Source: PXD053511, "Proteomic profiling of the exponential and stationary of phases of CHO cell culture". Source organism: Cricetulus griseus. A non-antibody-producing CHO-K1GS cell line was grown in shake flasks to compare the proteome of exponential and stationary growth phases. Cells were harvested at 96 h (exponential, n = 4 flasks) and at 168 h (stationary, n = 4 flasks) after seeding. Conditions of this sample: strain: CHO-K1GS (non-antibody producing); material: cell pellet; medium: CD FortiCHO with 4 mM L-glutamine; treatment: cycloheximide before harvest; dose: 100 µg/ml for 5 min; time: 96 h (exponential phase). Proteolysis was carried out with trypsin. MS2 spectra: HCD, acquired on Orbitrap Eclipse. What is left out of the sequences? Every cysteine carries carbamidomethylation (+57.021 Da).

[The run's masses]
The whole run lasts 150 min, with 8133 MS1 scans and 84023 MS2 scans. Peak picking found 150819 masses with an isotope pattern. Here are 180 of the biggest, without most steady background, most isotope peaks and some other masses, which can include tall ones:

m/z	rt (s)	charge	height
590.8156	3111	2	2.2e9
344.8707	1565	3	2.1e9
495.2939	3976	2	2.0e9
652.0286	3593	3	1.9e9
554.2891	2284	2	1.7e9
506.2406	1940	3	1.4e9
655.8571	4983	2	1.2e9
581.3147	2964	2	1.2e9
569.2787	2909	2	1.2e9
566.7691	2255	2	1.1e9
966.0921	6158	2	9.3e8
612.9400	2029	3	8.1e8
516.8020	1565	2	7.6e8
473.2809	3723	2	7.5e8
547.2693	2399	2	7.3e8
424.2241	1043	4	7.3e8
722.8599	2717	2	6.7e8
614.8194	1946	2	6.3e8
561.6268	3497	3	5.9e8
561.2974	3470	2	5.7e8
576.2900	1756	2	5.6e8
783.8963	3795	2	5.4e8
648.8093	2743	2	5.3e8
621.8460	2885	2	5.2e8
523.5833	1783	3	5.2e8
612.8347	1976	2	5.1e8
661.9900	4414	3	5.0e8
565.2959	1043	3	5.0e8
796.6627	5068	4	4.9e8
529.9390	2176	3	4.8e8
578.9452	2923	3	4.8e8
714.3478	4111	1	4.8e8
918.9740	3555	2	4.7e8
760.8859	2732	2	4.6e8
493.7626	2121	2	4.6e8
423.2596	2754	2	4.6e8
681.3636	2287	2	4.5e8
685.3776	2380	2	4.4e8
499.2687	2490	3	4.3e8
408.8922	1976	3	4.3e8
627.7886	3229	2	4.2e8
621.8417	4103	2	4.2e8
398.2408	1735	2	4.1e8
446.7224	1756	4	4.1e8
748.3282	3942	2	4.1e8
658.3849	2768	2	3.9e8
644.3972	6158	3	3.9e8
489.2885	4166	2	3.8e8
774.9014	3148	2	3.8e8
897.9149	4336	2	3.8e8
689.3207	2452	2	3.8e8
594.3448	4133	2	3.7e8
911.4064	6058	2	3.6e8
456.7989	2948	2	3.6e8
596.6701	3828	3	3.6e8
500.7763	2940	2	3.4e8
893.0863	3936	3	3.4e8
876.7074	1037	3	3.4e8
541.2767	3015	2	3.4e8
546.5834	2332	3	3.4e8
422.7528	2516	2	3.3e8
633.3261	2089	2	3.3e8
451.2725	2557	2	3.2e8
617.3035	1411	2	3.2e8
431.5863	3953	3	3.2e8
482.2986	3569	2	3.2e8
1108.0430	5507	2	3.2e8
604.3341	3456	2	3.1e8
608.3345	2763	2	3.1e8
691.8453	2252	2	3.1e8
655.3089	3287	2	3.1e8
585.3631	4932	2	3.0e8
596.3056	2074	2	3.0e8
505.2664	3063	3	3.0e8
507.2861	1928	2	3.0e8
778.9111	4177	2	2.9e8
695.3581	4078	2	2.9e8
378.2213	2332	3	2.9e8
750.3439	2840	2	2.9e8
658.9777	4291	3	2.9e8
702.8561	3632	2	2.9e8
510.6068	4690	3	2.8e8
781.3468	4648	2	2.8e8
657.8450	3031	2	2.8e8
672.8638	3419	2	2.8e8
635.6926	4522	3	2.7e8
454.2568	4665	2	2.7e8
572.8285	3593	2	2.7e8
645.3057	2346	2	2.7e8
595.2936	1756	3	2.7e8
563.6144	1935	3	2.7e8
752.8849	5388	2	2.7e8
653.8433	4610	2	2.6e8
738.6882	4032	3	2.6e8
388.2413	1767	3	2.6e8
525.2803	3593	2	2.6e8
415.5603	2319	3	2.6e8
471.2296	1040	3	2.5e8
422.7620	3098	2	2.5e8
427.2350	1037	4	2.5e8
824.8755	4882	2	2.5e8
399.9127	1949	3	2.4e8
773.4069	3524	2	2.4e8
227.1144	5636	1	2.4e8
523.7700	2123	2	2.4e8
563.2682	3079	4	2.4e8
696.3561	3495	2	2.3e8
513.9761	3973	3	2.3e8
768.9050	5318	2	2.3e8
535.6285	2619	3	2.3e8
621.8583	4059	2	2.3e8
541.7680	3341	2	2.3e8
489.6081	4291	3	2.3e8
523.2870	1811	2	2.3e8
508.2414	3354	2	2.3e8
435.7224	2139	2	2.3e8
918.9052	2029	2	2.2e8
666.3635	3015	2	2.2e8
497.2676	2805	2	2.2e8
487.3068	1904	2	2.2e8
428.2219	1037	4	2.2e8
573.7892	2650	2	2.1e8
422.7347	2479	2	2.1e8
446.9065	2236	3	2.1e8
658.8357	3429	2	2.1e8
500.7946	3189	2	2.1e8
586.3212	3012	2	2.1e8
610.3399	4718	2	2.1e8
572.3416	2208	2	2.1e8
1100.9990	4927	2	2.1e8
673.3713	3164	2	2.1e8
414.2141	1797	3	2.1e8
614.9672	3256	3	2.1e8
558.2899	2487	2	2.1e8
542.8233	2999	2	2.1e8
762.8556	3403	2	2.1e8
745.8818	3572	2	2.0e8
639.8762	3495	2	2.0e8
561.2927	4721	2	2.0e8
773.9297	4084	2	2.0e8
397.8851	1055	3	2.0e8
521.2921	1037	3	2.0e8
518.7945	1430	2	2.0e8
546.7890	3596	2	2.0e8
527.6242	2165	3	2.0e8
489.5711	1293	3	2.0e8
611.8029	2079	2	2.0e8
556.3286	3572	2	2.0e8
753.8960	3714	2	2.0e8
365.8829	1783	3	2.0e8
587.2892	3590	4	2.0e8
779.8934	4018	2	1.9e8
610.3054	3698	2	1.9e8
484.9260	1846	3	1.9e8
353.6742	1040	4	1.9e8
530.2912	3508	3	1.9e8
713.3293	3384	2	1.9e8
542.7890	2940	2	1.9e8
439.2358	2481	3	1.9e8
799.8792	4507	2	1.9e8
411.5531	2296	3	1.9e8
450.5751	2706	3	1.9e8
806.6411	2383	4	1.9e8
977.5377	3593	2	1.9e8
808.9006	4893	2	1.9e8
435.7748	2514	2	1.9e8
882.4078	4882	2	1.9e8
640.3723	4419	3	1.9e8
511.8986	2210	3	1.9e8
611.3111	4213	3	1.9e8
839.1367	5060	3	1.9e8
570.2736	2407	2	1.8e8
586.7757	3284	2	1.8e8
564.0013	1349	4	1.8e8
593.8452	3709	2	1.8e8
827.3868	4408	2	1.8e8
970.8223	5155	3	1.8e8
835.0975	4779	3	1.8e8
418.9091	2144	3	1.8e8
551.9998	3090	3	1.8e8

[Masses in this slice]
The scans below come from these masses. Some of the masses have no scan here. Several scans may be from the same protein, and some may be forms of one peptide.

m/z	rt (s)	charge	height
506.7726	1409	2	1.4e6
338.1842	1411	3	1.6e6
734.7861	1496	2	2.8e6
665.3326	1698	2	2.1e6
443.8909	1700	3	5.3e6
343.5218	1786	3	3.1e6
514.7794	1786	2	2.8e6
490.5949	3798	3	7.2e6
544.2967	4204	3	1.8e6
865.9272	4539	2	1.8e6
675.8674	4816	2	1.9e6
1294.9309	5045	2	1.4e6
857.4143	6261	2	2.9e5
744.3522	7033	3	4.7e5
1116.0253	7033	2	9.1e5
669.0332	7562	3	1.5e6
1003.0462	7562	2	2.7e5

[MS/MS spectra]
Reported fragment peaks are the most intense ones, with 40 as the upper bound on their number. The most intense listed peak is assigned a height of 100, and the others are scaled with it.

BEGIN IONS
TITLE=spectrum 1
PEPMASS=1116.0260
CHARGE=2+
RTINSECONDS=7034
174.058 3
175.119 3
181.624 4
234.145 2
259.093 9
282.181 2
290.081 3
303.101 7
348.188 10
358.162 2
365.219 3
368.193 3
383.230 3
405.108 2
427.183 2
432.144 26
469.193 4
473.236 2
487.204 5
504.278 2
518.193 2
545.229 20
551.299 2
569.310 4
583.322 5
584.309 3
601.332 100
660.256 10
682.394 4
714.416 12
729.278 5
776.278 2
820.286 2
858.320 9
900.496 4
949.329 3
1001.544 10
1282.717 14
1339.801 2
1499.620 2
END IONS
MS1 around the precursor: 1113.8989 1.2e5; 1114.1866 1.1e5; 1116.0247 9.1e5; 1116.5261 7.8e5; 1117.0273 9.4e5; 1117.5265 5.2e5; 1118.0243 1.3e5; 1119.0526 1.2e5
Matches: {"(ac)-MEELDCEPAITWIPGVNSK": "99%"}
Fragment assignments: y6 (601.33) | b3 (432.14) | b4 (545.23) | y12 (1282.72) | y7 (714.42) | y3 (348.19) | b5 (660.26) | y9 (1001.54) | internal EE (259.09) | b2 (303.10) | y6-H2O (583.32) | internal EELD (487.20) | internal PAITW (569.31) | y8 (900.50) | internal PAITWI (682.39) | b1 (174.06) | internal PGVN (368.19) | b7 (949.33) | internal PAIT (383.23) | y6-NH3 (584.31) | internal CE (290.08) | b6 (820.29) | internal PAI (282.18) | internal ELD (358.16) | b12-H2O (1499.62) | y5 (504.28) | internal ELDC (518.19) | internal DCE (405.11) | y2 (234.15)

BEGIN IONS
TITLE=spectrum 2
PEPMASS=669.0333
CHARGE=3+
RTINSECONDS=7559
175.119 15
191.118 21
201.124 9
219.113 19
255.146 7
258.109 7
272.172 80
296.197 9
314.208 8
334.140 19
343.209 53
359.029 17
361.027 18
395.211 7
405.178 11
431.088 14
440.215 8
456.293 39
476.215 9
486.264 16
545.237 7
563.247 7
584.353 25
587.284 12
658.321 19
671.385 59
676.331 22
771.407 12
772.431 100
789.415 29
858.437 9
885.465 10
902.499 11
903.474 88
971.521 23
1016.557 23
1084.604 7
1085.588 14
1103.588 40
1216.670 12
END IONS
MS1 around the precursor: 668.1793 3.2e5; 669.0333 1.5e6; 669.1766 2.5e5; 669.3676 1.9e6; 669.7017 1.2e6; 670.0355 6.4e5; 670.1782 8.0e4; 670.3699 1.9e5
Matches: {"FADAASLLLSLMTSQIAPR": "99%"}
Fragment assignments: y7 (772.43) | y8 (903.47) | y2 (272.17) | y6 (671.39) | y3 (343.21) | y10 (1103.59) | y4 (456.29) | b8 (789.42) | y5 (584.35) | b10-H2O (971.52) | y9 (1016.56) | b7 (676.33) | a2 (191.12) | b3 (334.14) | b7-H2O (658.32) | b2 (219.11) | y1 (175.12) | y10-H2O (1085.59) | b8-H2O (771.41) | y11 (1216.67) | b9 (902.50) | b4 (405.18) | y8-H2O (885.47) | internal SLL-H2O (296.20) | b5 (476.22) | internal SL (201.12) | internal SLL (314.21) | b11-H2O (1084.60) | y2-NH3 (255.15) | b6 (563.25) | internal ADA (258.11) | b6-H2O (545.24)

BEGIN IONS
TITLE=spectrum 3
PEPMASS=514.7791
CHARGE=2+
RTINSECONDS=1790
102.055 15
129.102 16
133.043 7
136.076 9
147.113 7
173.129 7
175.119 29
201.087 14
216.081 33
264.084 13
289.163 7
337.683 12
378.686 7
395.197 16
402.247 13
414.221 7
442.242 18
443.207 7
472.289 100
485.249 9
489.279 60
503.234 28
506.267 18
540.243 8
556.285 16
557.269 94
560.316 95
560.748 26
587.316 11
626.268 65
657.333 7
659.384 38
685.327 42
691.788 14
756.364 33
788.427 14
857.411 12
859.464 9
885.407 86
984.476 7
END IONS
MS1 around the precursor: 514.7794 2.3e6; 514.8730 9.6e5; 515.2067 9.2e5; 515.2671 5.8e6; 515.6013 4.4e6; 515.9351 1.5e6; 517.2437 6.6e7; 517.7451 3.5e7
Matches: {"RLGDDPLSR": "90%"}
Fragment assignments: y4 (472.29) | b5 (557.27) | y1 (175.12) | prec-NH3++ (506.27) | b4 (442.24) | y5 (587.32) | b5-NH3 (540.24)

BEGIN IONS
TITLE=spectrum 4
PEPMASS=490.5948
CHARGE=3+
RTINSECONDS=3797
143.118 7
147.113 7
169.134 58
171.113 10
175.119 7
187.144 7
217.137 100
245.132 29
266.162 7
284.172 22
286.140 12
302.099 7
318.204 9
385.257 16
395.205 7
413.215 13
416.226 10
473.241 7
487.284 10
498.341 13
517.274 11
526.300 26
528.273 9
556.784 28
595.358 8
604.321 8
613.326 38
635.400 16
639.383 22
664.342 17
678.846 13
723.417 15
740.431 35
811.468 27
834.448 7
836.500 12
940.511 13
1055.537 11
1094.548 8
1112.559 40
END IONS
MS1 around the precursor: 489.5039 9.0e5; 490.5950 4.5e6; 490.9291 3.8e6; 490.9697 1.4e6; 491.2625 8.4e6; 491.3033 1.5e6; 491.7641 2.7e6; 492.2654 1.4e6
Matches: {"IMLGDEATLLEHK": "99%"}
Fragment assignments: a2 (217.14) | y10 (1112.56) | y11++ (613.33) | y6 (740.43) | b2 (245.13) | y10++ (556.78) | y7 (811.47) | y4 (526.30) | y5 (639.38) | y2 (284.17) | y3 (413.22) | y12++ (678.85) | y8 (940.51) | internal LGD (286.14) | y9 (1055.54) | internal LG (171.11) | y9++ (528.27) | y11-H2O++ (604.32) | y10-H2O (1094.55) | y2-H2O (266.16) | y3-H2O (395.21) | internal GDE (302.10) | internal LG-CO (143.12) | y1 (147.11)
Looks chimeric with: LRDPLQIHLPLR, 3+, precursor 490.97. Ions: y1 (175.12) | y3 (385.26) | y4 (498.34) | b5 (595.36) | y5 (635.40) | b6 (723.42) | b7 (836.50)

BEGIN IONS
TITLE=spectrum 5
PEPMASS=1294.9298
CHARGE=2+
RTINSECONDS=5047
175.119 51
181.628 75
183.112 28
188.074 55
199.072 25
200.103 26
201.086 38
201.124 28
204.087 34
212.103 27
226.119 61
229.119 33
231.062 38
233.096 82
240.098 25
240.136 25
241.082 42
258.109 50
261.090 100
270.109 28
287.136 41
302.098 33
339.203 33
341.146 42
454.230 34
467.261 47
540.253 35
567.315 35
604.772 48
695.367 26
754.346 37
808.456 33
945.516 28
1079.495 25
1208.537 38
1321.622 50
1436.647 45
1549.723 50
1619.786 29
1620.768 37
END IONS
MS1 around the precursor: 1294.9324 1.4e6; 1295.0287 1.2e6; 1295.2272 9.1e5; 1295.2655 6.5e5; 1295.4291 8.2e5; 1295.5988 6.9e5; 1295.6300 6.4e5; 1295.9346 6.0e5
Matches: no peptide assigned

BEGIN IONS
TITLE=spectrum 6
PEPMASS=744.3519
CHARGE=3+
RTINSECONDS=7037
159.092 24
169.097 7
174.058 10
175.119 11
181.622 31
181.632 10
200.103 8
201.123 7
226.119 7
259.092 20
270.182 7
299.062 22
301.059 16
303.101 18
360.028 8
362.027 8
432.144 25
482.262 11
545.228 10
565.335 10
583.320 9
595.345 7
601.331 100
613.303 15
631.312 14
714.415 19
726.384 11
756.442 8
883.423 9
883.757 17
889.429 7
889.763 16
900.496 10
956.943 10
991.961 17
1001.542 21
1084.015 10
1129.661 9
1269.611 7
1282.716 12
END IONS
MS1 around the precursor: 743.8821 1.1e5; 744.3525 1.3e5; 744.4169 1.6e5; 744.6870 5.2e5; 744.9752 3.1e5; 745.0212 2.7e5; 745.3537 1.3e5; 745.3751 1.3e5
Same neutral mass as scan 1, at another charge and at about the same time. Shared peaks include scan 1's b2, b3, b4, y6, y7, y8, y9 and y12.
Matches: {"(ac)-MEELDCEPAITWIPGVNSK": "99%"}
Fragment assignments: y6 (601.33) | b3 (432.14) | imm W (159.09) | y9 (1001.54) | internal EE (259.09) | y7 (714.42) | b2 (303.10) | y12 (1282.72) | y8 (900.50) | b4 (545.23) | b1 (174.06) | y6-H2O (583.32) | internal PA (169.10)

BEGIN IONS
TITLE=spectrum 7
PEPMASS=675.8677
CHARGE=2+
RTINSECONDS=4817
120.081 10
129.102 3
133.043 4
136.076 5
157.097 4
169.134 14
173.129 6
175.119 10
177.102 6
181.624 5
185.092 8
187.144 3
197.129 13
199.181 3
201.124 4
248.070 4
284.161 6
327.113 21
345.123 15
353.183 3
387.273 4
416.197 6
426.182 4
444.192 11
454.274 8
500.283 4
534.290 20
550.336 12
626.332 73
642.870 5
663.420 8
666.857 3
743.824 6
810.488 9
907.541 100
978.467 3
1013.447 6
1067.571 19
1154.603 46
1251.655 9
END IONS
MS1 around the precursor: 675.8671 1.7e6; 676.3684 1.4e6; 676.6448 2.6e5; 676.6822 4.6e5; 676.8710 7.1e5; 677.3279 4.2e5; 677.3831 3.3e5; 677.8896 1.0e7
Matches: {"VPSCPFIYIVR": "99%"}
Fragment assignments: y7 (907.54) | y10++ (626.33) | y9 (1154.60) | internal PSC-H2O (327.11) | y8++ (534.29) | y8 (1067.57) | internal PSC (345.12) | a2 (169.13) | b2 (197.13) | y4 (550.34) | b4 (444.19) | y1 (175.12) | imm F (120.08) | y10 (1251.66) | y6 (810.49) | y7++ (454.27) | internal PS (185.09) | y5 (663.42) | a4 (416.20) | b3 (284.16) | imm Y (136.08) | internal SC (248.07) | imm C(cam) (133.04) | b4-H2O (426.18) | internal PS-CO (157.10) | y3 (387.27) | prec-H2O++ (666.86)

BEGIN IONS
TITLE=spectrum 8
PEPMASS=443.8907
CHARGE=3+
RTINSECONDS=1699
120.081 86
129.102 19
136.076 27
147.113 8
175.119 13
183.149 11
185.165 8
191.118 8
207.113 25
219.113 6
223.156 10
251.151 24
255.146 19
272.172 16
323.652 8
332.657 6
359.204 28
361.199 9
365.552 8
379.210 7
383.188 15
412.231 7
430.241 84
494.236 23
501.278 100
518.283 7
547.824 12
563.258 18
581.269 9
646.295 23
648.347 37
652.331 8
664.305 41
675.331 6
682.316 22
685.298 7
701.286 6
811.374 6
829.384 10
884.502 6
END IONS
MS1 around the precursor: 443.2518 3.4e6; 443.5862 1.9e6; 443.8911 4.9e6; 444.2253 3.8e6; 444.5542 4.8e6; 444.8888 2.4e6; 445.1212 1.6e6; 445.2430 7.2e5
Matches: {"HLQDSTFAASPR": "99%"}
Fragment assignments: y5 (501.28) | imm F (120.08) | y4 (430.24) | b6-H2O (664.31) | y6 (648.35) | y3 (359.20) | y4-NH3++ (207.11) | b2 (251.15) | b4 (494.24) | b6 (682.32) | y2-NH3 (255.15) | b5-H2O (563.26) | y2 (272.17) | y1 (175.12) | b7 (829.38) | a2 (223.16) | b5 (581.27) | b3-H2O (361.20) | internal FA-CO (191.12) | y4-H2O (412.23) | b3 (379.21) | internal FA (219.11) | b7-H2O (811.37) | b6-H2O++ (332.66)

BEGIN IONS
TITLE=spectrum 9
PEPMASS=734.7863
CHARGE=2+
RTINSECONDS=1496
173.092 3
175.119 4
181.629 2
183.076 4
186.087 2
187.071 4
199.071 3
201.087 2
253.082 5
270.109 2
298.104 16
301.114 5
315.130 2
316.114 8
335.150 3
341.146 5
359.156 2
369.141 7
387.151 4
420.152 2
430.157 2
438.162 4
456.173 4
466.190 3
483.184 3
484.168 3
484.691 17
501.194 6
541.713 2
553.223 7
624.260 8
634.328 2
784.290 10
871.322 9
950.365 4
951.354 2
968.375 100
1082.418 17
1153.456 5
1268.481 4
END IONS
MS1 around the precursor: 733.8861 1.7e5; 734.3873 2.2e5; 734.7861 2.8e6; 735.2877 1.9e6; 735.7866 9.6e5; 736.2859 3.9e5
Matches: {"EADANPSCASMCR": "99%"}
Fragment assignments: y8 (968.38) | y9 (1082.42) | y8++ (484.69) | b3-H2O (298.10) | y6 (784.29) | y7 (871.32) | b3 (316.11) | y5 (624.26) | b4-H2O (369.14) | y4 (553.22) | b5 (501.19) | y10 (1153.46) | internal DAN (301.11) | y1 (175.12) | b2-H2O (183.08) | internal AD (187.07) | b4 (387.15) | y11 (1268.48) | y8-H2O (950.37) | b5-NH3 (484.17) | y2 (335.15) | b5-H2O (483.18) | y3 (466.19) | a2 (173.09) | y8-NH3 (951.35) | y9++ (541.71) | b2 (201.09) | internal AN (186.09) | a4 (359.16)

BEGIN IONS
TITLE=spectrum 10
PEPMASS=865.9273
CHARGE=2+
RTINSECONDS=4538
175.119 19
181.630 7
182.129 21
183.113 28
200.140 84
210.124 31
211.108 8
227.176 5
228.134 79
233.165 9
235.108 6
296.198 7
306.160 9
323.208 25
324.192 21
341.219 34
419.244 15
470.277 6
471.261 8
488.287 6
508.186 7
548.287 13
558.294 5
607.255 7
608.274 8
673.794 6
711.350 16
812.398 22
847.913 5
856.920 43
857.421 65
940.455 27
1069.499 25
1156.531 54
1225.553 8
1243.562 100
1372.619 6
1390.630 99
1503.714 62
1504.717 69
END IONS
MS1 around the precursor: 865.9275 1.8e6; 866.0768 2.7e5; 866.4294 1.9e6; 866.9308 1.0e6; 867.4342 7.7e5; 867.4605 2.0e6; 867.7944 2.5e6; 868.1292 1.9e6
Matches: {"QVIFSSEQTYELMR": "99%"}
Fragment assignments: y10 (1243.56) | y11 (1390.63) | a2 (200.14) | b2 (228.13) | y12 M+1 (1504.72) | prec-H2O++ M+1 (857.42) | y12 (1503.71) | y9 (1156.53) | prec-H2O++ (856.92) | b3 (341.22) | b2-H2O (210.12) | y7 (940.46) | b3-H2O (323.21) | y8 (1069.50) | y6 (812.40) | b3-NH3 (324.19) | y1 (175.12) | y5 (711.35) | y3 (419.24) | y4 (548.29) | y2 (306.16) | y10-H2O (1225.55) | b4-NH3 (471.26) | b2-NH3 (211.11) | y11-H2O (1372.62) | b4-H2O (470.28) | b4 (488.29) | internal FS (235.11) | b5-NH3 (558.29)

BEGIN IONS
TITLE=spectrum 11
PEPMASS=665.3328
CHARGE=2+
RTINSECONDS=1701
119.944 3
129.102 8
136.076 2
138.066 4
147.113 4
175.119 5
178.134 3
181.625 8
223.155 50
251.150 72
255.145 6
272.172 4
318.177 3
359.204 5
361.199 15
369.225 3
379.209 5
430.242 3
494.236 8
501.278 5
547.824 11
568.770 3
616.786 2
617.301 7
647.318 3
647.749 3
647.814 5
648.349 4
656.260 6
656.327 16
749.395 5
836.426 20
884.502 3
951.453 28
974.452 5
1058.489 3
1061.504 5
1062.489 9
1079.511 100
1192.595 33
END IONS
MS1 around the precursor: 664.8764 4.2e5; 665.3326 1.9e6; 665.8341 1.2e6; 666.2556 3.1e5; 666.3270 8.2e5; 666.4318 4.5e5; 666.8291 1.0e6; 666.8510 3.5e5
Same neutral mass as scan 8, at another charge and at about the same time. Recurring here: scan 8's b3, b4, y1, y2, y3, y4, y5 and y6.
Matches: {"HLQDSTFAASPR": "99%"}
Fragment assignments: y10 (1079.51) | b2 (251.15) | a2 (223.16) | y11 (1192.60) | y9 (951.45) | y8 (836.43) | prec-H2O++ (656.33) | b3-H2O (361.20) | y10-NH3 (1062.49) | b4 (494.24) | y2-NH3 (255.15) | y10-H2O (1061.50) | y3 (359.20) | y7 (749.40) | b3 (379.21) | y1 (175.12) | y5 (501.28) | y2 (272.17) | y6 (648.35) | y4 (430.24) | b10 (1058.49)

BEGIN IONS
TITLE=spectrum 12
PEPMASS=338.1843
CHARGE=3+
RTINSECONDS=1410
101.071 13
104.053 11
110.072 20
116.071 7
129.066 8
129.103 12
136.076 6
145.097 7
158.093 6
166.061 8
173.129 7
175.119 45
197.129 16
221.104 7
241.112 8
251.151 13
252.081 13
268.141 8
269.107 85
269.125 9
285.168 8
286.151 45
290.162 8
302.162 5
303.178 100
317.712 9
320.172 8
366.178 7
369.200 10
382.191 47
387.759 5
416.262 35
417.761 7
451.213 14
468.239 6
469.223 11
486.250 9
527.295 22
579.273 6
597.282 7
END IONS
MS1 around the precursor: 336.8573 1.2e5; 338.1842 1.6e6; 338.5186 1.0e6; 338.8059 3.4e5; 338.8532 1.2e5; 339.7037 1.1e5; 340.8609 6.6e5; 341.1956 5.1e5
Matches: {"MHLSQIQR": "99%"}
Fragment assignments: y2 (303.18) | b2 (269.11) | b3 (382.19) | y2-NH3 (286.15) | y1 (175.12) | y3 (416.26) | y4-NH3 (527.30) | imm H (110.07) | b4-H2O (451.21) | internal HL (251.15) | imm Q (101.07) | imm M (104.05) | b4 (469.22) | y2-H2O (285.17) | a2 (241.11) | b5 (597.28) | y1-NH3 (158.09) | b5-H2O (579.27)

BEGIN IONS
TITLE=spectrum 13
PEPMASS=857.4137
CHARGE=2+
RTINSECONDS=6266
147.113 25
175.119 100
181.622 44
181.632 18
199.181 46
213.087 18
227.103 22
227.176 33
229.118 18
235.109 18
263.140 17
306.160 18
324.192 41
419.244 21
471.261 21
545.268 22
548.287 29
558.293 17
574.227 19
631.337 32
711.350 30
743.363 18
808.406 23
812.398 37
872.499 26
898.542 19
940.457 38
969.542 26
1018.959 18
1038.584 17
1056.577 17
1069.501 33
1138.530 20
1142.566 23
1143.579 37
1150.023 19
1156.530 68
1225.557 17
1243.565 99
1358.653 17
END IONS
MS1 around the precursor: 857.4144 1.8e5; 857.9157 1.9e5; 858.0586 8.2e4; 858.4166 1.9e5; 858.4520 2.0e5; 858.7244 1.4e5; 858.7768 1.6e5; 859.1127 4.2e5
Compared with scan 10, the neutral mass is about 17.03 Da lighter. Recurring here: that scan's y3, y4, y5, y6, y7, y8, y9 and y10. Moved by the same mass: that scan's b3 to 324.19, b4 to 471.26.
Matches: {"(pyro)-QVIFSSEQTYELMR": "99%"}
Fragment assignments: y1 (175.12) | y10 (1243.57) | y9 (1156.53) | b3 (324.19) | y7 (940.46) | y6 (812.40) | y8 (1069.50) | y5 (711.35) | y4 (548.29) | b4 (471.26) | y3 (419.24) | y9-H2O (1138.53) | y2 (306.16) | internal FS (235.11) | y12-H2O++ (743.36) | y10-H2O (1225.56) | b5 (558.29)

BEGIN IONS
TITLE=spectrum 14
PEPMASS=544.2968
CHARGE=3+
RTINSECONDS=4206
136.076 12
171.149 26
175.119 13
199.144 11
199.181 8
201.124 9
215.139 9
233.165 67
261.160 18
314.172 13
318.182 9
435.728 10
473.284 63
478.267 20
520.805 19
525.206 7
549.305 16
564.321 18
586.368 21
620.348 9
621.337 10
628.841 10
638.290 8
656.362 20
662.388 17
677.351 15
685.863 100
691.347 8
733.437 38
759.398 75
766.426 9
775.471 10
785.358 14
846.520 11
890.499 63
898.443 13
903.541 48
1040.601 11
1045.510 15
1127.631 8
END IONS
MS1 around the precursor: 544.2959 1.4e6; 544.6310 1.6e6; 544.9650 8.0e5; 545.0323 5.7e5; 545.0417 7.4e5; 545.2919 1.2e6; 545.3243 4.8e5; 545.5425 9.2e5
Matches: {"LFNESHGIFIGLQR": "99%"}
Fragment assignments: y12++ (685.86) | y13++ (759.40) | a2 (233.17) | y4 (473.28) | y8 (903.54) | y6 (733.44) | y5 (586.37) | y9++ (520.81) | y10++ (564.32) | b2 (261.16) | b9 (1045.51) | y12-NH3++ (677.35) | b7 (785.36) | y1 (175.12) | b8 (898.44) | y7 (846.52) | y9 (1040.60) | y11++ (628.84) | internal GIF (318.18) | y10 (1127.63)

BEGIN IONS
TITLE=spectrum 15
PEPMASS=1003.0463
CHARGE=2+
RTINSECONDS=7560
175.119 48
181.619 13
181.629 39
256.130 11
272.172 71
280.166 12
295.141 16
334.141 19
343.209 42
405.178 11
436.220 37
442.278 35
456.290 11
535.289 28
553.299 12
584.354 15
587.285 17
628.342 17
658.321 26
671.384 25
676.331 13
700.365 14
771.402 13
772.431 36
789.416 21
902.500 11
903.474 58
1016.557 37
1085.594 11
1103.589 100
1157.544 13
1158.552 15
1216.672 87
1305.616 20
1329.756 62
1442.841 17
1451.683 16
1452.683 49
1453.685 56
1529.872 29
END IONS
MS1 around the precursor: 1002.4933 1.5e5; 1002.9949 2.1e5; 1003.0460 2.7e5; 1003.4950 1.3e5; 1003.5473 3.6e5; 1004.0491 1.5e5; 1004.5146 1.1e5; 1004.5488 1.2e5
Same neutral mass as scan 2, in a different charge state and at about the same time. The peaks in common include scan 2's y4, y5, y6, y7, y8, y9, y10 and y11.
Matches: {"FADAASLLLSLMTSQIAPR": "99%"}
Fragment assignments: y10 (1103.59) | y11 (1216.67) | y2 (272.17) | y12 (1329.76) | y8 (903.47) | y1 (175.12) | y3 (343.21) | y9 (1016.56) | y7 (772.43) | y14 (1529.87) | b7-H2O (658.32) | y6 (671.38) | b8 (789.42) | b3 (334.14) | y13 (1442.84) | y5 (584.35) | b8-H2O (771.40) | b7 (676.33) | b9 (902.50) | y4 (456.29) | b4 (405.18)

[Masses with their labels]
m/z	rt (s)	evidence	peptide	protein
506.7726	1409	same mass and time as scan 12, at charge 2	MHLSQIQR	Eif3a
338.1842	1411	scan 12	MHLSQIQR	Eif3a
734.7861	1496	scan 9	EADANPSCASMCR	Nup85
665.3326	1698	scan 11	HLQDSTFAASPR	Nup85
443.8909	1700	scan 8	HLQDSTFAASPR	Nup85
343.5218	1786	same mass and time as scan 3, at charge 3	RLGDDPLSR	Eif3a
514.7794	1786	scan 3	RLGDDPLSR	Eif3a
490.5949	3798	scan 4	IMLGDEATLLEHK	Nup85
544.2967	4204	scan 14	LFNESHGIFIGLQR	Nup85
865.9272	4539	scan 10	QVIFSSEQTYELMR	Nup85
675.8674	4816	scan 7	VPSCPFIYIVR	Nup85
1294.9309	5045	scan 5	unlabelled	-
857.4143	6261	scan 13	(pyro)-QVIFSSEQTYELMR	Nup85
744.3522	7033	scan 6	(ac)-MEELDCEPAITWIPGVNSK	Nup85
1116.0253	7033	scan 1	(ac)-MEELDCEPAITWIPGVNSK	Nup85
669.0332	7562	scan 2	FADAASLLLSLMTSQIAPR	Nup85
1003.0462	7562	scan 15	FADAASLLLSLMTSQIAPR	Nup85

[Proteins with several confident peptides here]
- Scans 1, 2, 4, 6, 7, 8, 9, 10, 11, 13, 14 and 15: 8 peptides of Nuclear pore complex protein Nup85 (Nup85, A0A9J7GBW9). These scans cover residues 1-19, 49-59, 72-85, 220-232, 269-280, 287-299, 554-572 and 590-603 of its 657 residues.
- Scans 3 and 12: 2 peptides of Eukaryotic translation initiation factor 3 subunit A (Eif3a, A0A8C2LEX6). These scans cover residues 203-210 and 877-885 of its 1361 residues.